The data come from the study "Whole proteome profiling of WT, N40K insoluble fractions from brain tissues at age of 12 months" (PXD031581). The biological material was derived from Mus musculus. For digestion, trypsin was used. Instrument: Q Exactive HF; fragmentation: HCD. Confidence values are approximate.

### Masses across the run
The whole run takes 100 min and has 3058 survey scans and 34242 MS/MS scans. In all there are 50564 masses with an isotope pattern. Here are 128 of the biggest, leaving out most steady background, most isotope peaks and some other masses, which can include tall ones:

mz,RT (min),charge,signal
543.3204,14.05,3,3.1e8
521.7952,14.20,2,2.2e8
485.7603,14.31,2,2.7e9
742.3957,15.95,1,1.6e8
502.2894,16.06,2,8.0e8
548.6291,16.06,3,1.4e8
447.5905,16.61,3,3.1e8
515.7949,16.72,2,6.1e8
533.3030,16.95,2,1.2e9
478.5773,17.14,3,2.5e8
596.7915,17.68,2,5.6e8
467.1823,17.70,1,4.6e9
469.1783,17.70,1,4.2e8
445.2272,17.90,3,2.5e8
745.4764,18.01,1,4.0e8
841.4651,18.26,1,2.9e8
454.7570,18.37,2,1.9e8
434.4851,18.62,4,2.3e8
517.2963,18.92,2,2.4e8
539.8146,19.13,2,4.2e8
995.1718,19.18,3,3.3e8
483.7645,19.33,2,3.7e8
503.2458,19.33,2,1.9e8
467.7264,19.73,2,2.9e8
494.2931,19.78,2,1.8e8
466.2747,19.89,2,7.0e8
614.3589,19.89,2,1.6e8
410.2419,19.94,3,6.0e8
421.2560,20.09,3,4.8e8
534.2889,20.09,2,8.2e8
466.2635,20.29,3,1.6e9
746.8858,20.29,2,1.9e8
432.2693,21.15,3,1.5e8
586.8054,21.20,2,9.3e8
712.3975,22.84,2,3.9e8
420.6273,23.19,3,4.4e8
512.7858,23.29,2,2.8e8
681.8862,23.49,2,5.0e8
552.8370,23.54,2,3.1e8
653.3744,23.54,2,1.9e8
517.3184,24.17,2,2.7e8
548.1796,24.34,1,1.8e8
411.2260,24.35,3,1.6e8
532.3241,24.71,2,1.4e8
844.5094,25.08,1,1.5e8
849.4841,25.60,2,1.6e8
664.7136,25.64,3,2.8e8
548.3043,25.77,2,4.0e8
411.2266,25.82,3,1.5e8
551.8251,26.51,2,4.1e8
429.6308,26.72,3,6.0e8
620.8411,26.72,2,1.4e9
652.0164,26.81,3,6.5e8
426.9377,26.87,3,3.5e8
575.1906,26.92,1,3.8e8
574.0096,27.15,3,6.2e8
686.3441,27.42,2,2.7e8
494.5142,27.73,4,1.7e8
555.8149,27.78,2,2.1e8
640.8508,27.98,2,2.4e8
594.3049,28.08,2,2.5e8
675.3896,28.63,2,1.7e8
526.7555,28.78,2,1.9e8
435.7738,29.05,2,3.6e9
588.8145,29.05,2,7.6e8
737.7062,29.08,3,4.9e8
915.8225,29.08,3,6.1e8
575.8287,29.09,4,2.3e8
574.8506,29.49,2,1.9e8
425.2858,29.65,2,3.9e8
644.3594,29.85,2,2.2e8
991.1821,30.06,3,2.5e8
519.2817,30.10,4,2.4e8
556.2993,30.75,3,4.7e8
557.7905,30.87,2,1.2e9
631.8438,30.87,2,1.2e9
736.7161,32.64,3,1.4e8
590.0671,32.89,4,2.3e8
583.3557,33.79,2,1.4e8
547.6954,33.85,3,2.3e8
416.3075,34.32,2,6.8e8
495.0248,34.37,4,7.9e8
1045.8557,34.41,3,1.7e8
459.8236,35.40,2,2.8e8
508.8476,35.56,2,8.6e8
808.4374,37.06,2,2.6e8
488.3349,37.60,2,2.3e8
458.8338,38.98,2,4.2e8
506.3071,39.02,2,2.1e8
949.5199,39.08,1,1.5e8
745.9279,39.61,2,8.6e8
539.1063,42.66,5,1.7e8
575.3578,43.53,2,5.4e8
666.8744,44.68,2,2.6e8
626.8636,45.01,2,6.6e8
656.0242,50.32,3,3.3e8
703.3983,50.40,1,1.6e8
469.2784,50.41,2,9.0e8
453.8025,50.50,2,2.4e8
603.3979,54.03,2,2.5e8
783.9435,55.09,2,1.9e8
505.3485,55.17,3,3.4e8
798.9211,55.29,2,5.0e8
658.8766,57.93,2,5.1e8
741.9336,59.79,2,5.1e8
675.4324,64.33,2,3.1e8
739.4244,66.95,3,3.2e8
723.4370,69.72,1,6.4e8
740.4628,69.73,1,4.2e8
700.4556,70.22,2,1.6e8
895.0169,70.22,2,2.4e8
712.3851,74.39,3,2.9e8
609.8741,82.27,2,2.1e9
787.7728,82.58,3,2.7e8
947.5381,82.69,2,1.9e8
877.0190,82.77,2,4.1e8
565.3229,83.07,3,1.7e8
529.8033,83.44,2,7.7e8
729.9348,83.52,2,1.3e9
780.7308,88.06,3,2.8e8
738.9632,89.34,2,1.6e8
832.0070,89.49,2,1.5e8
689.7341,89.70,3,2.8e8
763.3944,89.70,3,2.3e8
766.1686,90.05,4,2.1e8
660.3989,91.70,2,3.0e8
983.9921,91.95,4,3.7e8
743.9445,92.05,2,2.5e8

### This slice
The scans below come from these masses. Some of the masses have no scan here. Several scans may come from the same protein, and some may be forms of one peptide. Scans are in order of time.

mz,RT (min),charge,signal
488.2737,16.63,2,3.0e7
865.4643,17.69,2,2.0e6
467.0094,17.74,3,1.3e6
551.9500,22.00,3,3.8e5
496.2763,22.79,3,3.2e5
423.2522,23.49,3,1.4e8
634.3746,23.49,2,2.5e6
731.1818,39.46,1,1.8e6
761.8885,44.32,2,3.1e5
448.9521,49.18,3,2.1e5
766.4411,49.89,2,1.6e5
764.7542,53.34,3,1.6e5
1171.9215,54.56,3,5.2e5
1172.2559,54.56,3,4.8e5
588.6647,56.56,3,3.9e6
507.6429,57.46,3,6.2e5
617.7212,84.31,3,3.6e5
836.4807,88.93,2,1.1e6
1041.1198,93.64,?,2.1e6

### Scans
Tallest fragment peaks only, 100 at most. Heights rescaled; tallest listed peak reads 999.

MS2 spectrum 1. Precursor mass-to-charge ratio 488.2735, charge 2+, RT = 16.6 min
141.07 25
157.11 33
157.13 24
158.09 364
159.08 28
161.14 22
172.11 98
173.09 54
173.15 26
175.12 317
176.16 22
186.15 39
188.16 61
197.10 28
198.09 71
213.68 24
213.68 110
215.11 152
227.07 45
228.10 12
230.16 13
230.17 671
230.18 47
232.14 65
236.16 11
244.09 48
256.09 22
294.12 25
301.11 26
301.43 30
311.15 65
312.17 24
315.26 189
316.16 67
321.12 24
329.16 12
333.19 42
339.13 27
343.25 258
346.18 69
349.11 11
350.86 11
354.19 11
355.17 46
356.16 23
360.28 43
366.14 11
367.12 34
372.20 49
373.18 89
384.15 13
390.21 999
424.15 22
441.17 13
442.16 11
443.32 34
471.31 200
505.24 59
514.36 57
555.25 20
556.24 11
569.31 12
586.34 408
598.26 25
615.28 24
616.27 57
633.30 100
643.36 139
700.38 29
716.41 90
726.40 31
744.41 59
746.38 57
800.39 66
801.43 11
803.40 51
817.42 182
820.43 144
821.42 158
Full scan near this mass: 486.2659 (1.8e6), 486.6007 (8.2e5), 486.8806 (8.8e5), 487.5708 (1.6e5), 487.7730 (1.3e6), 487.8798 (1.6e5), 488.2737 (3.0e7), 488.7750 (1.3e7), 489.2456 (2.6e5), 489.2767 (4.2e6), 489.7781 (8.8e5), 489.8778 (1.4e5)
Leading candidate: [TMT6plex]-IQDGTGR [99%]
Fragment annotation: y_4+ 390.21; tag ion 230.17; b_3+ 586.34; y_1-NH3+ 158.09; y_1+ 175.12; b_1+ 343.25; b_2+ 471.31; a_1+ 315.26; y_2-NH3+ 215.11; b_4+ 643.36; y_6+ 633.30; a_5+ 716.41; y_4-NH3+ 373.18; y_3-NH3+ 316.16; y_2+ 232.14; b_5+ 744.41; y_5+ 505.24; y_6-NH3+ 616.27; y_4-H2O+ 372.20; internal QD 244.09; y_3+ 333.19; a_2+ 443.32; y_1-H2O+ 157.11; b_5-H2O+ 726.40; internal GT 159.08; internal QDG 301.11; internal GT-H2O 141.07; y_6-H2O+ 615.28; b_3-NH3+ 569.31; b_6+ 801.43

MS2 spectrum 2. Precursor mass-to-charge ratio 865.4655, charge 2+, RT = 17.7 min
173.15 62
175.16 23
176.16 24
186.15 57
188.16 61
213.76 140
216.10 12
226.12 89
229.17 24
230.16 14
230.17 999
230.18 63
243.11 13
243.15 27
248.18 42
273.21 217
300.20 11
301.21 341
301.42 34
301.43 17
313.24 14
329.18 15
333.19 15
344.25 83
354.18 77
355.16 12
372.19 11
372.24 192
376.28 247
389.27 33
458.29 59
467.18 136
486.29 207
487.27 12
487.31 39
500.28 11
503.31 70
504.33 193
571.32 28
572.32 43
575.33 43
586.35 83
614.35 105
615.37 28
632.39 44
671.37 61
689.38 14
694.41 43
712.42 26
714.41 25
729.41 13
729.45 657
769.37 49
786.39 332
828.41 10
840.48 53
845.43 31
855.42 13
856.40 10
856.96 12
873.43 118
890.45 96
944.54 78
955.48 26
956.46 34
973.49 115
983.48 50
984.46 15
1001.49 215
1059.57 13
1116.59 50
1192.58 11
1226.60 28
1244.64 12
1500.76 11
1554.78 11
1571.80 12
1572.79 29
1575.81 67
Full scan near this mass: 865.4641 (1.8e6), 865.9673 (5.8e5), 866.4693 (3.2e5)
Leading candidate: [TMT6plex]-AANQGN[Deamidated]SQPQQK[TMT6plex] [99%]
Fragment annotation: tag ion 230.17; y_4+ 729.45; b_1+ 301.21; b_6+ 786.39; y_1+ 376.28; a_1+ 273.21; b_8+ 1001.49; b_3+ 486.29; y_2+ 504.33; b_2+ 372.24; b_7+ 873.43; a_8+ 973.49; b_4+ 614.35; internal QP 226.12; a_4+ 586.35; a_2+ 344.25; y_6+ 944.54; internal QPQ 354.18; b_5+ 671.37; a_3+ 458.29; y_5-NH3+ 840.48; y_8+ 1116.59; b_8-H2O+ 983.48; b_6-NH3+ 769.37; y_3+ 632.39; y_2-NH3+ 487.31; a_7+ 845.43; b_10+ 1226.60; y_3-NH3+ 615.37; y_4-NH3+ 712.42; b_8-NH3+ 984.46; b_7-H2O+ 855.42; y_7+ 1059.57; internal NQ 243.11; y_9+ 1244.64; p-NH3++ 856.96; internal SQ 216.10; b_7-NH3+ 856.40

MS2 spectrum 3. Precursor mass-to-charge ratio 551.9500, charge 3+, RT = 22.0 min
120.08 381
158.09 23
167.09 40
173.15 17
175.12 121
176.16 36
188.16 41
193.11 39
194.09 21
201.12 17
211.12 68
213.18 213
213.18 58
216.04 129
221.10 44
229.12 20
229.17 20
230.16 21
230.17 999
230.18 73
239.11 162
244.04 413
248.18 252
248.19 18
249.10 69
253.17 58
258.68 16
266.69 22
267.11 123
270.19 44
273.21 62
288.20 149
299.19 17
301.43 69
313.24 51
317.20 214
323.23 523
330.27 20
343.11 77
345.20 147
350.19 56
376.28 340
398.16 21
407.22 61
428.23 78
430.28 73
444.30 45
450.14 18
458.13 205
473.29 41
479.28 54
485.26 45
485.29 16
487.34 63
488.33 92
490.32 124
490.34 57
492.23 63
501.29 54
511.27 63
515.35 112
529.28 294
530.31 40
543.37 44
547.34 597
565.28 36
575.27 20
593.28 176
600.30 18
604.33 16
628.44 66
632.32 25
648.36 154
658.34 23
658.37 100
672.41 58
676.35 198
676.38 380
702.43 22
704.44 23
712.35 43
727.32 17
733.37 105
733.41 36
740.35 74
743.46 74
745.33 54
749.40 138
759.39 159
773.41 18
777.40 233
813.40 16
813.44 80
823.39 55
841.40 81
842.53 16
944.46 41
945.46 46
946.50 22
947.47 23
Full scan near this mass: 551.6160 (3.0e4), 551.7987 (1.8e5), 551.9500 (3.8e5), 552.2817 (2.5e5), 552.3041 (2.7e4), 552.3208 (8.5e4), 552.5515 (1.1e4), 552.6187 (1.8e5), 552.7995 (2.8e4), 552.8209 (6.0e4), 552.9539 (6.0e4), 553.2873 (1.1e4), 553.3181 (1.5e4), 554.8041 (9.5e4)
Leading candidate: [TMT6plex]-DM[Oxidation]TFTHEGNK[TMT6plex] [99%]
Fragment annotation: tag ion 230.17; y_3+ 547.34; imm(F) 120.08; y_4+ 676.38; y_1+ 376.28; b_3-CH4SO+ 529.28; b_5-CH4SO+ 777.40; a_1+ 317.20; b_4-CH4SO+ 676.35; b_3+ 593.28; b_1+ 345.20; y_2+ 490.32; y_4-H2O+ 658.37; b_5+ 841.40; y_5+ 813.44; b_2-CH4SO+ 428.23; b_4+ 740.35; b_2+ 492.23; y_5++ 407.22; b_5-H2O+ 823.39; a_4+ 712.35; y_2-NH3+ 473.29; y_3-NH3+ 530.31; a_3+ 565.28; b_3-H2O+ 575.27; a_5+ 813.40

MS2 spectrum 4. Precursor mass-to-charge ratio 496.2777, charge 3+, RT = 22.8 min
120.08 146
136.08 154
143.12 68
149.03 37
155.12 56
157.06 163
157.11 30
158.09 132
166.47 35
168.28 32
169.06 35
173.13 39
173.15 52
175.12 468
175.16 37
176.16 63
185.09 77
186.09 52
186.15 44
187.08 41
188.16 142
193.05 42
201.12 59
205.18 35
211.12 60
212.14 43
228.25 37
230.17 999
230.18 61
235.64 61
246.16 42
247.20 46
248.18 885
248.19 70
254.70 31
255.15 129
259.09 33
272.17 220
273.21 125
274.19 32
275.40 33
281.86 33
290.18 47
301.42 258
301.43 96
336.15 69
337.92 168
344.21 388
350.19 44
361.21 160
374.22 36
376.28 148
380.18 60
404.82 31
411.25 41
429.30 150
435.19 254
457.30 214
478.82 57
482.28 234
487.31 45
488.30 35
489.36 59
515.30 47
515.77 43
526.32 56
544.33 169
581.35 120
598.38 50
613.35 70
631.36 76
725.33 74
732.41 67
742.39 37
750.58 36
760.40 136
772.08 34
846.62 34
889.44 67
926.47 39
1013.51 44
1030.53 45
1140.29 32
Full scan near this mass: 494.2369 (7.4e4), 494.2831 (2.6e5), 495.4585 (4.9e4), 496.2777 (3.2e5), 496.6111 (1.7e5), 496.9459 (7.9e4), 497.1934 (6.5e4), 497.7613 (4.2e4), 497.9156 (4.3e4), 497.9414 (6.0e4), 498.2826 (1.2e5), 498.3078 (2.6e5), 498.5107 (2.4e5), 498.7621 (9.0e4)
Leading candidate: [TMT6plex]-NLSSEEVARPR [99%]
Fragment annotation: tag ion 230.17; y_1+ 175.12; b_1+ 344.21; y_4-NH3+ 482.28; y_2+ 272.17; b_2+ 457.30; b_3+ 544.33; a_2+ 429.30; b_5+ 760.40; y_1-NH3+ 158.09; y_2-NH3+ 255.15; y_5-NH3+ 581.35; b_4+ 631.36; b_4-H2O+ 613.35; b_6+ 889.44; a_5+ 732.41; b_3-H2O+ 526.32; y_5+ 598.38; y_9+ 1030.53; y_9-NH3+ 1013.51; y_9++ 515.77; y_3-NH3+ 411.25; y_8-NH3+ 926.47; b_5-H2O+ 742.39; y_1-H2O+ 157.11

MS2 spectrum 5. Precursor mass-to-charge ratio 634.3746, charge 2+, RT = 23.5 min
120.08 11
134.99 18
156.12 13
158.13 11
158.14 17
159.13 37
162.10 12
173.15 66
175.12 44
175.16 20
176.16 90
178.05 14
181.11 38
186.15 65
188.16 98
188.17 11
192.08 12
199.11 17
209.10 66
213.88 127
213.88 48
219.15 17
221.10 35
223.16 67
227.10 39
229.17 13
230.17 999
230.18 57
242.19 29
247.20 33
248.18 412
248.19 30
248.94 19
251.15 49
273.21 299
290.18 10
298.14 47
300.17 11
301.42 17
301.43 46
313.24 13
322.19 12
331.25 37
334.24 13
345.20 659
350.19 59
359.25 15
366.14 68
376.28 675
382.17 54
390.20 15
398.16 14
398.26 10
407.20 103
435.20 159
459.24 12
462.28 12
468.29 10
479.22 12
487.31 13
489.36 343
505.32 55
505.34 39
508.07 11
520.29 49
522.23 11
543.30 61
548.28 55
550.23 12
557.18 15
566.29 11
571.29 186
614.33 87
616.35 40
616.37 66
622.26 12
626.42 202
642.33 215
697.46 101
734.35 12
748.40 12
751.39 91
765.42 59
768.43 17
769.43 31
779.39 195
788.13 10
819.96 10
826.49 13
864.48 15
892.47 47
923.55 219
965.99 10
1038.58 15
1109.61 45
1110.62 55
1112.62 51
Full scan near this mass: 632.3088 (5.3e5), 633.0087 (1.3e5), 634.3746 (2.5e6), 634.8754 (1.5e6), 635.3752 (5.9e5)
Leading candidate: [TMT6plex]-DPEAHIK[TMT6plex] [99%]
Fragment annotation: tag ion 230.17; y_1+ 376.28; b_1+ 345.20; y_2+ 489.36; y_6+ 923.55; b_4+ 642.33; y_3+ 626.42; b_5+ 779.39; b_3+ 571.29; internal PEAH 435.20; y_4+ 697.46; a_5+ 751.39; a_4+ 614.33; a_3+ 543.30; internal PEAHI 548.28; b_6+ 892.47; internal PEA 298.14; y_1-NH3+ 359.25; a_6+ 864.48; b_5++ 390.20; y_5+ 826.49; internal AHI 322.19; y_6++ 462.28

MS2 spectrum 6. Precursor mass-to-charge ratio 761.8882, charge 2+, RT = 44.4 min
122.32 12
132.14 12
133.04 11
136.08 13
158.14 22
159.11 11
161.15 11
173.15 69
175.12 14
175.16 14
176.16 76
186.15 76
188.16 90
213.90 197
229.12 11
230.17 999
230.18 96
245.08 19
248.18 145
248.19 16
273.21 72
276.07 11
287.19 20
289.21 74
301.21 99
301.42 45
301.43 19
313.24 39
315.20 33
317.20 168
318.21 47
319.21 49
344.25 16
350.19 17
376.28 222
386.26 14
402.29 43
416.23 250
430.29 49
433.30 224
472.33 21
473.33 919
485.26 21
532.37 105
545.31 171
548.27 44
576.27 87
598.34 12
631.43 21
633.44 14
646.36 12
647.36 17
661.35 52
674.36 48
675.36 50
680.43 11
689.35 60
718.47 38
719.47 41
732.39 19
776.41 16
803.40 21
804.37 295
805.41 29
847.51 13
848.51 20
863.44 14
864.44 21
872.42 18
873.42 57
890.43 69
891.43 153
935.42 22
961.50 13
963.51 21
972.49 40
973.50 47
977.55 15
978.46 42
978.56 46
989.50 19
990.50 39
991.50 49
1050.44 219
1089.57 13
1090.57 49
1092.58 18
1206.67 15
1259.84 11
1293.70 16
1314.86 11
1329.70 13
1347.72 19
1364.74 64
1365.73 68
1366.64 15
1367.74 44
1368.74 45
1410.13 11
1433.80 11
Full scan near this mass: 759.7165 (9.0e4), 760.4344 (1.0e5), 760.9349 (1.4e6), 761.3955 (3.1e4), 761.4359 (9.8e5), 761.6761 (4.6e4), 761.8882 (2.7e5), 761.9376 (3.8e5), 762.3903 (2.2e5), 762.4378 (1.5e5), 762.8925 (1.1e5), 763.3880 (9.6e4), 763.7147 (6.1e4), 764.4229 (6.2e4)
Leading candidate: [TMT6plex]-ADC[Carbamidomethyl]LDMDPK[TMT6plex] [99%]
Fragment annotation: tag ion 230.17; y_2+ 473.33; b_5+ 804.37; b_2+ 416.23; y_1+ 376.28; b_7+ 1050.44; b_1+ 301.21; b_3+ 576.27; a_1+ 273.21; b_4+ 689.35; a_4+ 661.35; a_3+ 548.27; b_6+ 935.42; imm(C(cam)) 133.04
Looks chimeric with: [TMT6plex]-SLDEESVVGK[TMT6plex], 2+, precursor 760.93. Ions: b_2+ 430.29; y_2+ 433.30; y_3+ 532.37; b_3+ 545.31; y_4+ 631.43; b_4+ 674.36; y_5+ 718.47; b_5+ 803.40; y_6+ 847.51; b_6+ 890.43; b_7+ 989.50

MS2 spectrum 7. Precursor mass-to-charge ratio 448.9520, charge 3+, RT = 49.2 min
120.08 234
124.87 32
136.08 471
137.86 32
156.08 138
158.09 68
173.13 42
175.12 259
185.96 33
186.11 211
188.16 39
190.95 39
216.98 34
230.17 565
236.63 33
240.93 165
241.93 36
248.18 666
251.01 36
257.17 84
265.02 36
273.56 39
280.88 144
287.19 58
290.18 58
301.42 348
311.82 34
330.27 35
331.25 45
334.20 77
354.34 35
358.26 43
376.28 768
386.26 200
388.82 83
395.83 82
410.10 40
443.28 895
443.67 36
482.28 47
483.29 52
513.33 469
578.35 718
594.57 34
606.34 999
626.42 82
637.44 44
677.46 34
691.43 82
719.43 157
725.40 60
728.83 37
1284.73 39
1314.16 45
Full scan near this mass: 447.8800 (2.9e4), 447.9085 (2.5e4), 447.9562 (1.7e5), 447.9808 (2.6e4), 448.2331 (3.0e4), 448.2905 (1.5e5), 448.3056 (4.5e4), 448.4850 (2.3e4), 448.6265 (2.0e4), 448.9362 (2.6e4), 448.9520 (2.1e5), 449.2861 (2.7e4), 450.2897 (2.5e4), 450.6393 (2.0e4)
Leading candidate: [TMT6plex]-GVGYILHK[TMT6plex] [99%]
Fragment annotation: b_4+ 606.34; b_3+ 443.28; y_1+ 376.28; a_4+ 578.35; tag ion 230.17; imm(Y) 136.08; y_2+ 513.33; b_2+ 386.26; b_5+ 719.43; y_2++ 257.17; y_3+ 626.42; a_5+ 691.43; b_1+ 287.19; a_2+ 358.26

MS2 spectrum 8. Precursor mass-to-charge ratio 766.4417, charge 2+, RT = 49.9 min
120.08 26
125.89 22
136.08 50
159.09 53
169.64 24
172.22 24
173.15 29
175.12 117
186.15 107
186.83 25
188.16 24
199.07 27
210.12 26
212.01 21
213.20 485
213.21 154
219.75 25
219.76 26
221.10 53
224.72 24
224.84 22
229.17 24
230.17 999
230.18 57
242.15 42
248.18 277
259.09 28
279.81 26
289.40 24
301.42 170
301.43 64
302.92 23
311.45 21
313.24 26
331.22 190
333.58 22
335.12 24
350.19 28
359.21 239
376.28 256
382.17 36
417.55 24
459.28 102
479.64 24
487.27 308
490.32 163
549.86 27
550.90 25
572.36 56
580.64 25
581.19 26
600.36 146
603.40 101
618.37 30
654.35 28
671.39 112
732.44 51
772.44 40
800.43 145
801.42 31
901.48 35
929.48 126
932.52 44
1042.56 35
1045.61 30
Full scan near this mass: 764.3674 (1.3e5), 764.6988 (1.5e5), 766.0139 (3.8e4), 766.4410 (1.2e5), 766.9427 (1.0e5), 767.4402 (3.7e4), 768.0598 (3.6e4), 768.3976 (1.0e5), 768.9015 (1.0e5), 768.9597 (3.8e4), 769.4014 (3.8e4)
Leading candidate: [TMT6plex]-EQLAEELNK[TMT6plex] [99%]
Fragment annotation: tag ion 230.17; b_2+ 487.27; y_1+ 376.28; b_1+ 359.21; a_1+ 331.22; y_2+ 490.32; b_3+ 600.36; b_5+ 800.43; b_6+ 929.48; b_4+ 671.39; a_2+ 459.28; y_3+ 603.40; a_3+ 572.36; y_4+ 732.44; y_6+ 932.52; a_5+ 772.44; b_7+ 1042.56; a_6+ 901.48; y_7+ 1045.61

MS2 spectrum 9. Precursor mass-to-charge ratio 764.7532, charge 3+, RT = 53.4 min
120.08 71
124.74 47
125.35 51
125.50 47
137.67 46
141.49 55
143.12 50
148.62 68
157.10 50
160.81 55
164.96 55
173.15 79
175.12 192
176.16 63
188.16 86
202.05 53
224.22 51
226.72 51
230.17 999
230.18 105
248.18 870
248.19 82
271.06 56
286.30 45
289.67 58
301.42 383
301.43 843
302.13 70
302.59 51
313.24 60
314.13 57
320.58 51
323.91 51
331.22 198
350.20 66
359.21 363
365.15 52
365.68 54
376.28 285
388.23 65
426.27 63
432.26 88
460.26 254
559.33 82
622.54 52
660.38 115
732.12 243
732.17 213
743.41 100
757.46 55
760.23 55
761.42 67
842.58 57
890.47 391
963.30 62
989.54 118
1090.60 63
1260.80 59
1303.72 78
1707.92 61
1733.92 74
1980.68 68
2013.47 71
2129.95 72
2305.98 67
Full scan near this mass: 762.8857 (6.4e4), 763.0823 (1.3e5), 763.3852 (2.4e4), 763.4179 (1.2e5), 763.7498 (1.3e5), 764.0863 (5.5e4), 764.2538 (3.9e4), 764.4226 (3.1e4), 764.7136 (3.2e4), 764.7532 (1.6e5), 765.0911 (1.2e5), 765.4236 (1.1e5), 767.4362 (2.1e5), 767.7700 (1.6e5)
Leading candidate: [TMT6plex]-ETVTTEVVNLSN[Deamidated]RNEK[TMT6plex] [90%]
Fragment annotation: tag ion 230.17; b_6+ 890.47; b_1+ 359.21; y_1+ 376.28; b_2+ 460.26; a_1+ 331.22; b_7+ 989.54; b_4+ 660.38; b_5-H2O+ 743.41; a_2+ 432.26; b_3+ 559.33; y_9+ 1303.72; y_13+ 1733.92; b_5+ 761.42; y_4++ 388.23; y_7+ 1090.60; internal VVNL 426.27; y_4-H2O+ 757.46

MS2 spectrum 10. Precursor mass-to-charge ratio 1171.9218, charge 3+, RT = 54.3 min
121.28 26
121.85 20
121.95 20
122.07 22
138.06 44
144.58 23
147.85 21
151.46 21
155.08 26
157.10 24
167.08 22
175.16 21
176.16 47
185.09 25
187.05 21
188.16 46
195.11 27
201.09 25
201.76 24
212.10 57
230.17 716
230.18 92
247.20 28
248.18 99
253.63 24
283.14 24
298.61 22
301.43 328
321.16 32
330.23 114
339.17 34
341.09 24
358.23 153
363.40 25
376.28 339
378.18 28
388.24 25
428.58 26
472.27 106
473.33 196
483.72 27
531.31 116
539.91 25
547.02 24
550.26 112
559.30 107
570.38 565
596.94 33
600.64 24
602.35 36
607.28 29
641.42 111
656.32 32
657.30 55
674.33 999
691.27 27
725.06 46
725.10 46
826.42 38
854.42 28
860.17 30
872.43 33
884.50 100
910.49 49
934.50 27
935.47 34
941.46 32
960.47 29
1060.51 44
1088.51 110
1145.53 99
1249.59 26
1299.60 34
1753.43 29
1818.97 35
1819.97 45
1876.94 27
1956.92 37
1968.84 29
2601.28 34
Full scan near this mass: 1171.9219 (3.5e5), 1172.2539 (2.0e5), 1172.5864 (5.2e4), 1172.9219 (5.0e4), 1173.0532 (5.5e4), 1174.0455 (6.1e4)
Leading candidate: [TMT6plex]-QNSDPTSEGPGPSPNPPSWVRPDNEAPPK[TMT6plex] via the M+1 peak [95%]
Fragment annotation: b_4+ 674.33; tag ion 230.17; y_3+ 570.38; y_1+ 376.28; y_2+ 473.33; b_1+ 358.23; a_3+ 531.31; a_1+ 330.23; internal PGPSPN 550.26; y_4+ 641.42; b_8+ 1088.51; b_3+ 559.30; b_2+ 472.27; y_6+ 884.50; b_9+ 1145.53; internal PN 212.10; b_4-NH3+ 657.30; y_14+ M+1 1819.97; a_8+ 1060.51; y_14+ 1818.97; b_11+ 1299.60; internal PGPS 339.17; b_6+ 872.43; b_4-H2O+ 656.32; b_7-H2O+ 941.46; b_6-H2O+ 854.42; internal PP 195.11; internal GP 155.08; internal PS 185.09; internal EA 201.09; internal PS-CO 157.10; internal PS-H2O 167.08

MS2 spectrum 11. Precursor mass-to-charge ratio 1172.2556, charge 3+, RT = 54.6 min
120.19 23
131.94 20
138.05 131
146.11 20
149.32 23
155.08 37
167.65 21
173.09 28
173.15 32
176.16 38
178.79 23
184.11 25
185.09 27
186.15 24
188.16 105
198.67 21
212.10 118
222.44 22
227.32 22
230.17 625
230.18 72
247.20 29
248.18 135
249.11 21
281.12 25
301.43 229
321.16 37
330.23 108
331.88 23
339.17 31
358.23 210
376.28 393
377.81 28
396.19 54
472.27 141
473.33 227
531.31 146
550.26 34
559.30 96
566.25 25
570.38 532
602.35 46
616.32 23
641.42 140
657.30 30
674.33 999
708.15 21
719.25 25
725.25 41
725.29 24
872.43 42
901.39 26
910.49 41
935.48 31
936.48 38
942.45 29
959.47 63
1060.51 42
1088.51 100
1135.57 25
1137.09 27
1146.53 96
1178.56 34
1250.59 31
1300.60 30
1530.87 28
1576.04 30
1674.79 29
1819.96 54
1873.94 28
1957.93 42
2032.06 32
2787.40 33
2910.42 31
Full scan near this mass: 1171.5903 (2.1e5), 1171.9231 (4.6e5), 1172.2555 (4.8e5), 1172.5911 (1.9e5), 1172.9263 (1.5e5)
Leading candidate: [TMT6plex]-QNSDPTSEGPGPSPNPPSWVRPDN[Deamidated]EAPPK[TMT6plex] via the M+1 peak [75%]; else [TMT6plex]-QNSDPTSEGPGPSPNPPSWVRPDNEAPPK[TMT6plex] via the M+2 peak [10%]
The 1 Da shift has two readings: isotope or deamidation.
Fragment annotation for the leading candidate: b_4+ 674.33; tag ion 230.17; y_3+ 570.38; y_1+ 376.28; y_2+ 473.33; b_1+ 358.23; a_3+ 531.31; b_2+ 472.27; y_4+ 641.42; internal PN 212.10; a_1+ 330.23; b_8+ 1088.51; b_3+ 559.30; b_7+ 959.47; y_14+ 1819.96; internal PSPN 396.19; a_8+ 1060.51; b_6+ 872.43; y_14++ 910.49; internal GP 155.08; internal PGPSPN 550.26; internal PGPS 339.17; b_4-NH3+ 657.30; internal PS 185.09; internal PN-CO 184.11

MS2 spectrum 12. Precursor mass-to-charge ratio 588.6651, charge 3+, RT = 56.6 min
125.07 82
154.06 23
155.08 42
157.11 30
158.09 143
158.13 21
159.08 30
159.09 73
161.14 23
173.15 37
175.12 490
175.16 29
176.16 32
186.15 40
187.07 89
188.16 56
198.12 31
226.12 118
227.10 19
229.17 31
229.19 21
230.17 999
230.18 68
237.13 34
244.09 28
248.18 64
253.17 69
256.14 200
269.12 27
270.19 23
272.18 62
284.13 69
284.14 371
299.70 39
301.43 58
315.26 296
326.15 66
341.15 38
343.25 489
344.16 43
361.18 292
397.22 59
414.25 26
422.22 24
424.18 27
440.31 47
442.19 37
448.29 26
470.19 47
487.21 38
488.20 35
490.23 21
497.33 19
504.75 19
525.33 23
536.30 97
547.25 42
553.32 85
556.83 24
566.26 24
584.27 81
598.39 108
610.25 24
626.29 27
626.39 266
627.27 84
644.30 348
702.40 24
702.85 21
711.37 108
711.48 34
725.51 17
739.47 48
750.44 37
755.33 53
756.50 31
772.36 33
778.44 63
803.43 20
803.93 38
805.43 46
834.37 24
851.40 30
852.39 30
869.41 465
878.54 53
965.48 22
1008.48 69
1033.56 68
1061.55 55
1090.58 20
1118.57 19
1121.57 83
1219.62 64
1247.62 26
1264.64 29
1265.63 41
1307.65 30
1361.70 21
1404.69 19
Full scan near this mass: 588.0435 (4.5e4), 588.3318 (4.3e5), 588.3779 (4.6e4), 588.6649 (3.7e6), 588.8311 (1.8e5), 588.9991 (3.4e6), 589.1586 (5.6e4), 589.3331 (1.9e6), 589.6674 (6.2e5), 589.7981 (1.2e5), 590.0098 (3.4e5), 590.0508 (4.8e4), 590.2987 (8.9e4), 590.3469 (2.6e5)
Leading candidate: [TMT6plex]-LPWIRPQPGEGER [99%]
Fragment annotation: tag ion 230.17; y_1+ 175.12; b_1+ 343.25; y_8+ 869.41; internal PW 284.14; y_6+ 644.30; a_1+ 315.26; y_3+ 361.18; b_3+ 626.39; internal PW-CO 256.14; y_1-NH3+ 158.09; internal PQ 226.12; y_12++ 711.37; a_3+ 598.39; internal GE 187.07; internal PWIR 553.32; y_6-NH3+ 627.27; y_10-NH3+ 1121.57; imm(W) 159.09; internal PGE 284.13; y_9-NH3+ 1008.48; internal PWIRPQ 778.44; internal PWI 397.22; y_7-NH3+ 755.33; b_5-NH3+ 878.54; b_4+ 739.47; b_2+ 440.31; internal PGEGE 470.19; y_3-NH3+ 344.16; internal PG 155.08; y_5+ 547.25; internal PGEG 341.15; a_4+ 711.48; y_7+ 772.36; internal PQ-CO 198.12; y_8-NH3+ 852.39; y_1-H2O+ 157.11; internal GE-CO 159.08; y_8-H2O+ 851.40; y_11-NH3+ 1307.65; internal GEG 244.09; y_6-H2O+ 626.29; b_5++ 448.29; internal PQPGEG 566.26; b_10++ 702.40; internal IR 270.19; y_4+ 490.23; y_12-NH3++ 702.85; y_9-NH3++ 504.75; y_12-NH3+ 1404.69

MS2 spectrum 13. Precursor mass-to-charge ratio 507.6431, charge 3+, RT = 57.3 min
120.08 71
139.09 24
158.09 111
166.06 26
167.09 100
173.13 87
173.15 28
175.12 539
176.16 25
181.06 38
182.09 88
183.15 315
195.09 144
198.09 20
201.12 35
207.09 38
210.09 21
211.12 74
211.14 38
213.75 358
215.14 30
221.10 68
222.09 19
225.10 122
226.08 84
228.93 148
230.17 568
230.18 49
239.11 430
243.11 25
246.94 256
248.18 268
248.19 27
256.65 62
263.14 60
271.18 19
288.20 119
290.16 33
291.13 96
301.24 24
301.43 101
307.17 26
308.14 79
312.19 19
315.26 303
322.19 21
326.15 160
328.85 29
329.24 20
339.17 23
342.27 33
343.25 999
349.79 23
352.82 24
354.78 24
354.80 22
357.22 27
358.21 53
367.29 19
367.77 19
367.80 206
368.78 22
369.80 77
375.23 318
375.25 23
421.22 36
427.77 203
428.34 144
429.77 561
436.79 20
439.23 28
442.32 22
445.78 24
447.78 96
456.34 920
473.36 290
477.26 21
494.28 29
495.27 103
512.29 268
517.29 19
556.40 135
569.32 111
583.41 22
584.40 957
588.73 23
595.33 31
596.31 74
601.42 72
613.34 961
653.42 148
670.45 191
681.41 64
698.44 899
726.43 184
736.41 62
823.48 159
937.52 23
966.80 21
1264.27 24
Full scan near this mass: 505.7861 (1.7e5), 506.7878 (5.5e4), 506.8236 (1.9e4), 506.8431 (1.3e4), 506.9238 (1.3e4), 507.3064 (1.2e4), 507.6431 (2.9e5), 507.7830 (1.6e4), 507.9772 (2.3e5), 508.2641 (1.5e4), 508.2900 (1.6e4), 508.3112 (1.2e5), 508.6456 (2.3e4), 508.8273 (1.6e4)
Leading candidate: [TMT6plex]-LLQNPITHSLR [99%]
Fragment annotation: b_1+ 343.25; y_5+ 613.34; b_3+ 584.40; b_2+ 456.34; b_4+ 698.44; tag ion 230.17; y_1+ 175.12; internal TH 239.11; y_3+ 375.23; internal PI-CO 183.15; a_1+ 315.26; y_4+ 512.29; a_4+ 670.45; y_6+ 726.43; internal THS 326.15; y_7+ 823.48; a_2+ 428.34; a_3+ 556.40; internal HS 225.10; y_2+ 288.20; y_1-NH3+ 158.09; y_4-NH3+ 495.27; internal SL-CO 173.13; internal THS-H2O 308.14; y_5-NH3+ 596.31; internal TH-CO 211.12; internal TH-H2O 221.10; b_4-NH3+ 681.41; y_4++ 256.65; y_3-NH3+ 358.21; internal HS-H2O 207.09; internal PI 211.14; internal SL 201.12; y_5-H2O+ 595.33; internal IT 215.14; y_4-H2O+ 494.28; internal ITHS 439.23; y_3-H2O+ 357.22; y_5++ 307.17; internal QN 243.11; y_8+ 937.52; internal PIT 312.19; y_2-NH3+ 271.18

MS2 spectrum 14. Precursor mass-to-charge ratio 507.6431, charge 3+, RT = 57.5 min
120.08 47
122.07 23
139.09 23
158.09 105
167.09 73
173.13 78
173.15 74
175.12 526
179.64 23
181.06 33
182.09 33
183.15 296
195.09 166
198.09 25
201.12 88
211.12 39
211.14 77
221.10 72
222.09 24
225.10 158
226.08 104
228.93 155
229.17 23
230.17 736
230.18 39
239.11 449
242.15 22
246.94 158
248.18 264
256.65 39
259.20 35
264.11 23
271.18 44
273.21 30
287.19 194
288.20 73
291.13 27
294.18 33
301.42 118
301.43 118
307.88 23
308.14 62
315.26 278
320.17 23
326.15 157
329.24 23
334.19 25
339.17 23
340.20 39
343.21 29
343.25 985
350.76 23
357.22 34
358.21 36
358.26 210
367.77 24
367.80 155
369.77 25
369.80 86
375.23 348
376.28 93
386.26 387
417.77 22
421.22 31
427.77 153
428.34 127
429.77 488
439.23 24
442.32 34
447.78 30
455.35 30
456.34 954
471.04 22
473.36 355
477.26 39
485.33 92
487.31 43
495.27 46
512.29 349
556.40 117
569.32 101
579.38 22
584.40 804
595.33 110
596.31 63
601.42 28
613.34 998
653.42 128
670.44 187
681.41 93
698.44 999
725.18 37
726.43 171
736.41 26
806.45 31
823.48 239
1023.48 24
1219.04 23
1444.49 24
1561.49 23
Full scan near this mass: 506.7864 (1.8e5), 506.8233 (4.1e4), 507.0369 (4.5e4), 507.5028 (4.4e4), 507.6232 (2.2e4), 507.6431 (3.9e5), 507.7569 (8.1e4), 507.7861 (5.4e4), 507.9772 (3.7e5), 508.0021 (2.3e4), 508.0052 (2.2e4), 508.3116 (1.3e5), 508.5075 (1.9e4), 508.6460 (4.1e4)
Same precursor as scan 13 and at about the same time. Shared peaks include scan 13's y_1+, y_2+, y_3+, y_4+, y_4++, y_5+, y_6+ and y_7+.
Leading candidate: [TMT6plex]-LLQNPITHSLR [99%]
Fragment annotation: b_4+ 698.44; y_5+ 613.34; b_1+ 343.25; b_2+ 456.34; b_3+ 584.40; tag ion 230.17; y_1+ 175.12; internal TH 239.11; y_4+ 512.29; y_3+ 375.23; internal PI-CO 183.15; a_1+ 315.26; y_7+ 823.48; a_4+ 670.44; y_6+ 726.43; internal HS 225.10; internal THS 326.15; a_2+ 428.34; a_3+ 556.40; y_5-H2O+ 595.33; y_1-NH3+ 158.09; b_4-NH3+ 681.41; internal SL 201.12; internal SL-CO 173.13; internal PI 211.14; y_2+ 288.20; internal TH-H2O 221.10; y_5-NH3+ 596.31; internal THS-H2O 308.14; y_4-NH3+ 495.27; y_2-NH3+ 271.18; y_4++ 256.65; internal TH-CO 211.12; y_3-NH3+ 358.21; y_3-H2O+ 357.22; y_7-NH3+ 806.45; internal ITHS 439.23; internal LQ 242.15

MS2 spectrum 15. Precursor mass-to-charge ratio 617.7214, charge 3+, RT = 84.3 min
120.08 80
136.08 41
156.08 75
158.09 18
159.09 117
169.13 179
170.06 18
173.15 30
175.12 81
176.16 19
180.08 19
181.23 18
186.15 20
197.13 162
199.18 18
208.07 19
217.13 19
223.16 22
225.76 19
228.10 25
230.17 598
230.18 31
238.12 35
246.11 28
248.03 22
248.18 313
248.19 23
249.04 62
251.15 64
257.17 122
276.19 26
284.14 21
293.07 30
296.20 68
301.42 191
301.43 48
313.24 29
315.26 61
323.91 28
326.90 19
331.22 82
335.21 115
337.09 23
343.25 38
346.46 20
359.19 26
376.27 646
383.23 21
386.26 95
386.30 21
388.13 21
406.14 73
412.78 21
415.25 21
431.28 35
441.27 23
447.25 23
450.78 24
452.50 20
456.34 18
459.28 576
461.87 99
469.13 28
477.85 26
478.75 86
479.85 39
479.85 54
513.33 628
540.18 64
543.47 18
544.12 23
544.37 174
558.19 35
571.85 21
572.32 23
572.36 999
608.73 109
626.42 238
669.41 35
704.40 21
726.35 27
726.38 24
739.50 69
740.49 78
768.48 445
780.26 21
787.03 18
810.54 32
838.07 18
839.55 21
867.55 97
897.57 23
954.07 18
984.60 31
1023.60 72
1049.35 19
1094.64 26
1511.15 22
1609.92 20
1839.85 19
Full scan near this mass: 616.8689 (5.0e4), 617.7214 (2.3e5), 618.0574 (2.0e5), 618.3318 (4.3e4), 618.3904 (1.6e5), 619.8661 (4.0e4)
Leading candidate: [TMT6plex]-TQIPVVSSALLHK[TMT6plex] [99%]
Fragment annotation: b_3+ 572.36; y_1+ 376.27; y_2+ 513.33; tag ion 230.17; b_2+ 459.28; b_5+ 768.48; y_3+ 626.42; internal PV-CO 169.13; a_3+ 544.37; internal PV 197.13; y_2++ 257.17; b_6+ 867.55; b_1+ 331.22; a_5+ 740.49; b_8-H2O+ 1023.60; y_4+ 739.50; internal PVV 296.20; internal LH 251.15; a_2+ 431.28; b_4+ 669.41; y_5+ 810.54; y_7+ 984.60; internal SSA 246.11; internal SSAL 359.19; b_9-H2O+ 1094.64; internal SSA-H2O 228.10; y_6+ 897.57; b_2-H2O+ 441.27; internal LH-CO 223.16; a_6+ 839.55; internal PVVS 383.23

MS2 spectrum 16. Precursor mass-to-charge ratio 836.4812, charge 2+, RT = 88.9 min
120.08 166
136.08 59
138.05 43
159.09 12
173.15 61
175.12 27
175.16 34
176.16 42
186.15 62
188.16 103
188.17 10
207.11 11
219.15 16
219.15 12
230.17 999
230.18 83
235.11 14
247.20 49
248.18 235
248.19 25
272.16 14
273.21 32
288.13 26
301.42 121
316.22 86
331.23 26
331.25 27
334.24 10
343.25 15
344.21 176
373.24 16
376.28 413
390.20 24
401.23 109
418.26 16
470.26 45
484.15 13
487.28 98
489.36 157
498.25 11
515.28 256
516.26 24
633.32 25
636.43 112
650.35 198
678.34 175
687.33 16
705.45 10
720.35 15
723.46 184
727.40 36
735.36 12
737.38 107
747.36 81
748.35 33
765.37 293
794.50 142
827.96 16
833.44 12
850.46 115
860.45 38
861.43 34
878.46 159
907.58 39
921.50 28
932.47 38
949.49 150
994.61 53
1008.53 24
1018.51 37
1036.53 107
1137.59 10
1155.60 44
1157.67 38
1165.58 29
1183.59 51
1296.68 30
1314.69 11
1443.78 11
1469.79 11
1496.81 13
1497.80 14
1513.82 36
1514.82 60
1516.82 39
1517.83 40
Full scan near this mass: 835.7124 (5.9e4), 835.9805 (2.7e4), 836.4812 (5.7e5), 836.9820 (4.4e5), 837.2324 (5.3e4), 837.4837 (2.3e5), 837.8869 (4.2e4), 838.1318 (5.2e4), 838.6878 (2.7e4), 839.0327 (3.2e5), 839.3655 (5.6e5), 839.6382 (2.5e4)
Leading candidate: [TMT6plex]-NGNYSLASFLK[TMT6plex] [99%]
Fragment annotation: tag ion 230.17; y_1+ 376.28; b_5+ 765.37; b_3+ 515.28; a_4+ 650.35; y_4+ 723.46; b_1+ 344.21; b_4+ 678.34; imm(F) 120.08; b_6+ 878.46; y_2+ 489.36; b_7+ 949.49; y_5+ 794.50; a_6+ 850.46; y_3+ 636.43; b_2+ 401.23; b_8+ 1036.53; a_5+ 737.38; a_3+ 487.28; a_1+ 316.22; b_5-H2O+ 747.36; imm(Y) 136.08; y_7+ 994.61; b_9+ 1183.59; a_9+ 1155.60; y_6+ 907.58; y_8+ 1157.67; b_6-H2O+ 860.45; b_7-NH3+ 932.47; b_8-H2O+ 1018.51; b_6-NH3+ 861.43; b_5-NH3+ 748.35; b_10+ 1296.68; b_9-H2O+ 1165.58; a_7+ 921.50; a_8+ 1008.53; a_2+ 373.24; p-NH3++ 827.96; internal SF 235.11; internal SLA 272.16; b_3-NH3+ 498.25; internal SF-CO 207.11; y_4-H2O+ 705.45

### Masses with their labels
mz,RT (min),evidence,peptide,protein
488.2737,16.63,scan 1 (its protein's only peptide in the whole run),[TMT6plex]-IQDGTGR,Necap1 (rests on one peptide)
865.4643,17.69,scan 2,[TMT6plex]-AANQGN[Deamidated]SQPQQK[TMT6plex],Rapgef4
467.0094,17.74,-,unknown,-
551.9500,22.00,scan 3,[TMT6plex]-DM[Oxidation]TFTHEGNK[TMT6plex],Rapgef4
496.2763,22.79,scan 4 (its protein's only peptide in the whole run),[TMT6plex]-NLSSEEVARPR,Sgip1 (rests on one peptide)
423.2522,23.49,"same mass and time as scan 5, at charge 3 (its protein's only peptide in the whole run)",[TMT6plex]-DPEAHIK[TMT6plex],Mink1 (rests on one peptide)
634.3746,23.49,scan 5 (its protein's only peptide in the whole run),[TMT6plex]-DPEAHIK[TMT6plex],Mink1 (rests on one peptide)
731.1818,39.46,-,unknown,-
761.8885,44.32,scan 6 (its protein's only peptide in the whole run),[TMT6plex]-ADC[Carbamidomethyl]LDMDPK[TMT6plex],Ptprk (rests on one peptide)
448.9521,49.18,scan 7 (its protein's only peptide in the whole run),[TMT6plex]-GVGYILHK[TMT6plex],Igsf1 (rests on one peptide)
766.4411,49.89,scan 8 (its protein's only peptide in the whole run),[TMT6plex]-EQLAEELNK[TMT6plex],Akap9 (rests on one peptide)
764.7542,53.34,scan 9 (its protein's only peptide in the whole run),[TMT6plex]-ETVTTEVVNLSN[Deamidated]RNEK[TMT6plex],Cep135 (rests on one peptide)
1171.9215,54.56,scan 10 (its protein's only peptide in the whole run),[TMT6plex]-QNSDPTSEGPGPSPNPPSWVRPDNEAPPK[TMT6plex] via the M+1 peak,Mink1 (rests on one peptide)
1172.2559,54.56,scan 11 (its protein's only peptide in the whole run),[TMT6plex]-QNSDPTSEGPGPSPNPPSWVRPDN[Deamidated]EAPPK[TMT6plex] via the M+1 peak (uncertain),Mink1 (rests on one peptide)
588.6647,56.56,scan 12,[TMT6plex]-LPWIRPQPGEGER,Acot11
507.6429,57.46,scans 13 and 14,[TMT6plex]-LLQNPITHSLR,Alms1
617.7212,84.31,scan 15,[TMT6plex]-TQIPVVSSALLHK[TMT6plex],Alms1
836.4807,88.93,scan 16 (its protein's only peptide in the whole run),[TMT6plex]-NGNYSLASFLK[TMT6plex],Dock11 (rests on one peptide)
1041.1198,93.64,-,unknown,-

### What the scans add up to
- Scans 2 and 3: 2 peptides of Rap guanine nucleotide exchange factor 4 (Rapgef4, Q9EQZ6). These scans cover residues 486-497 and 930-939 of its 1011 residues.
- Scans 5, 10 and 11: 2 peptides of Misshapen-like kinase 1 (Mink1, Q9JM52). These scans cover residues 382-388 and 642-670 of its 1308 residues.
- Scans 13, 14 and 15: 2 peptides of Centrosome-associated protein ALMS1 (Alms1, Q8K4E0). These scans cover residues 1030-1042 and 2730-2740 of its 3251 residues.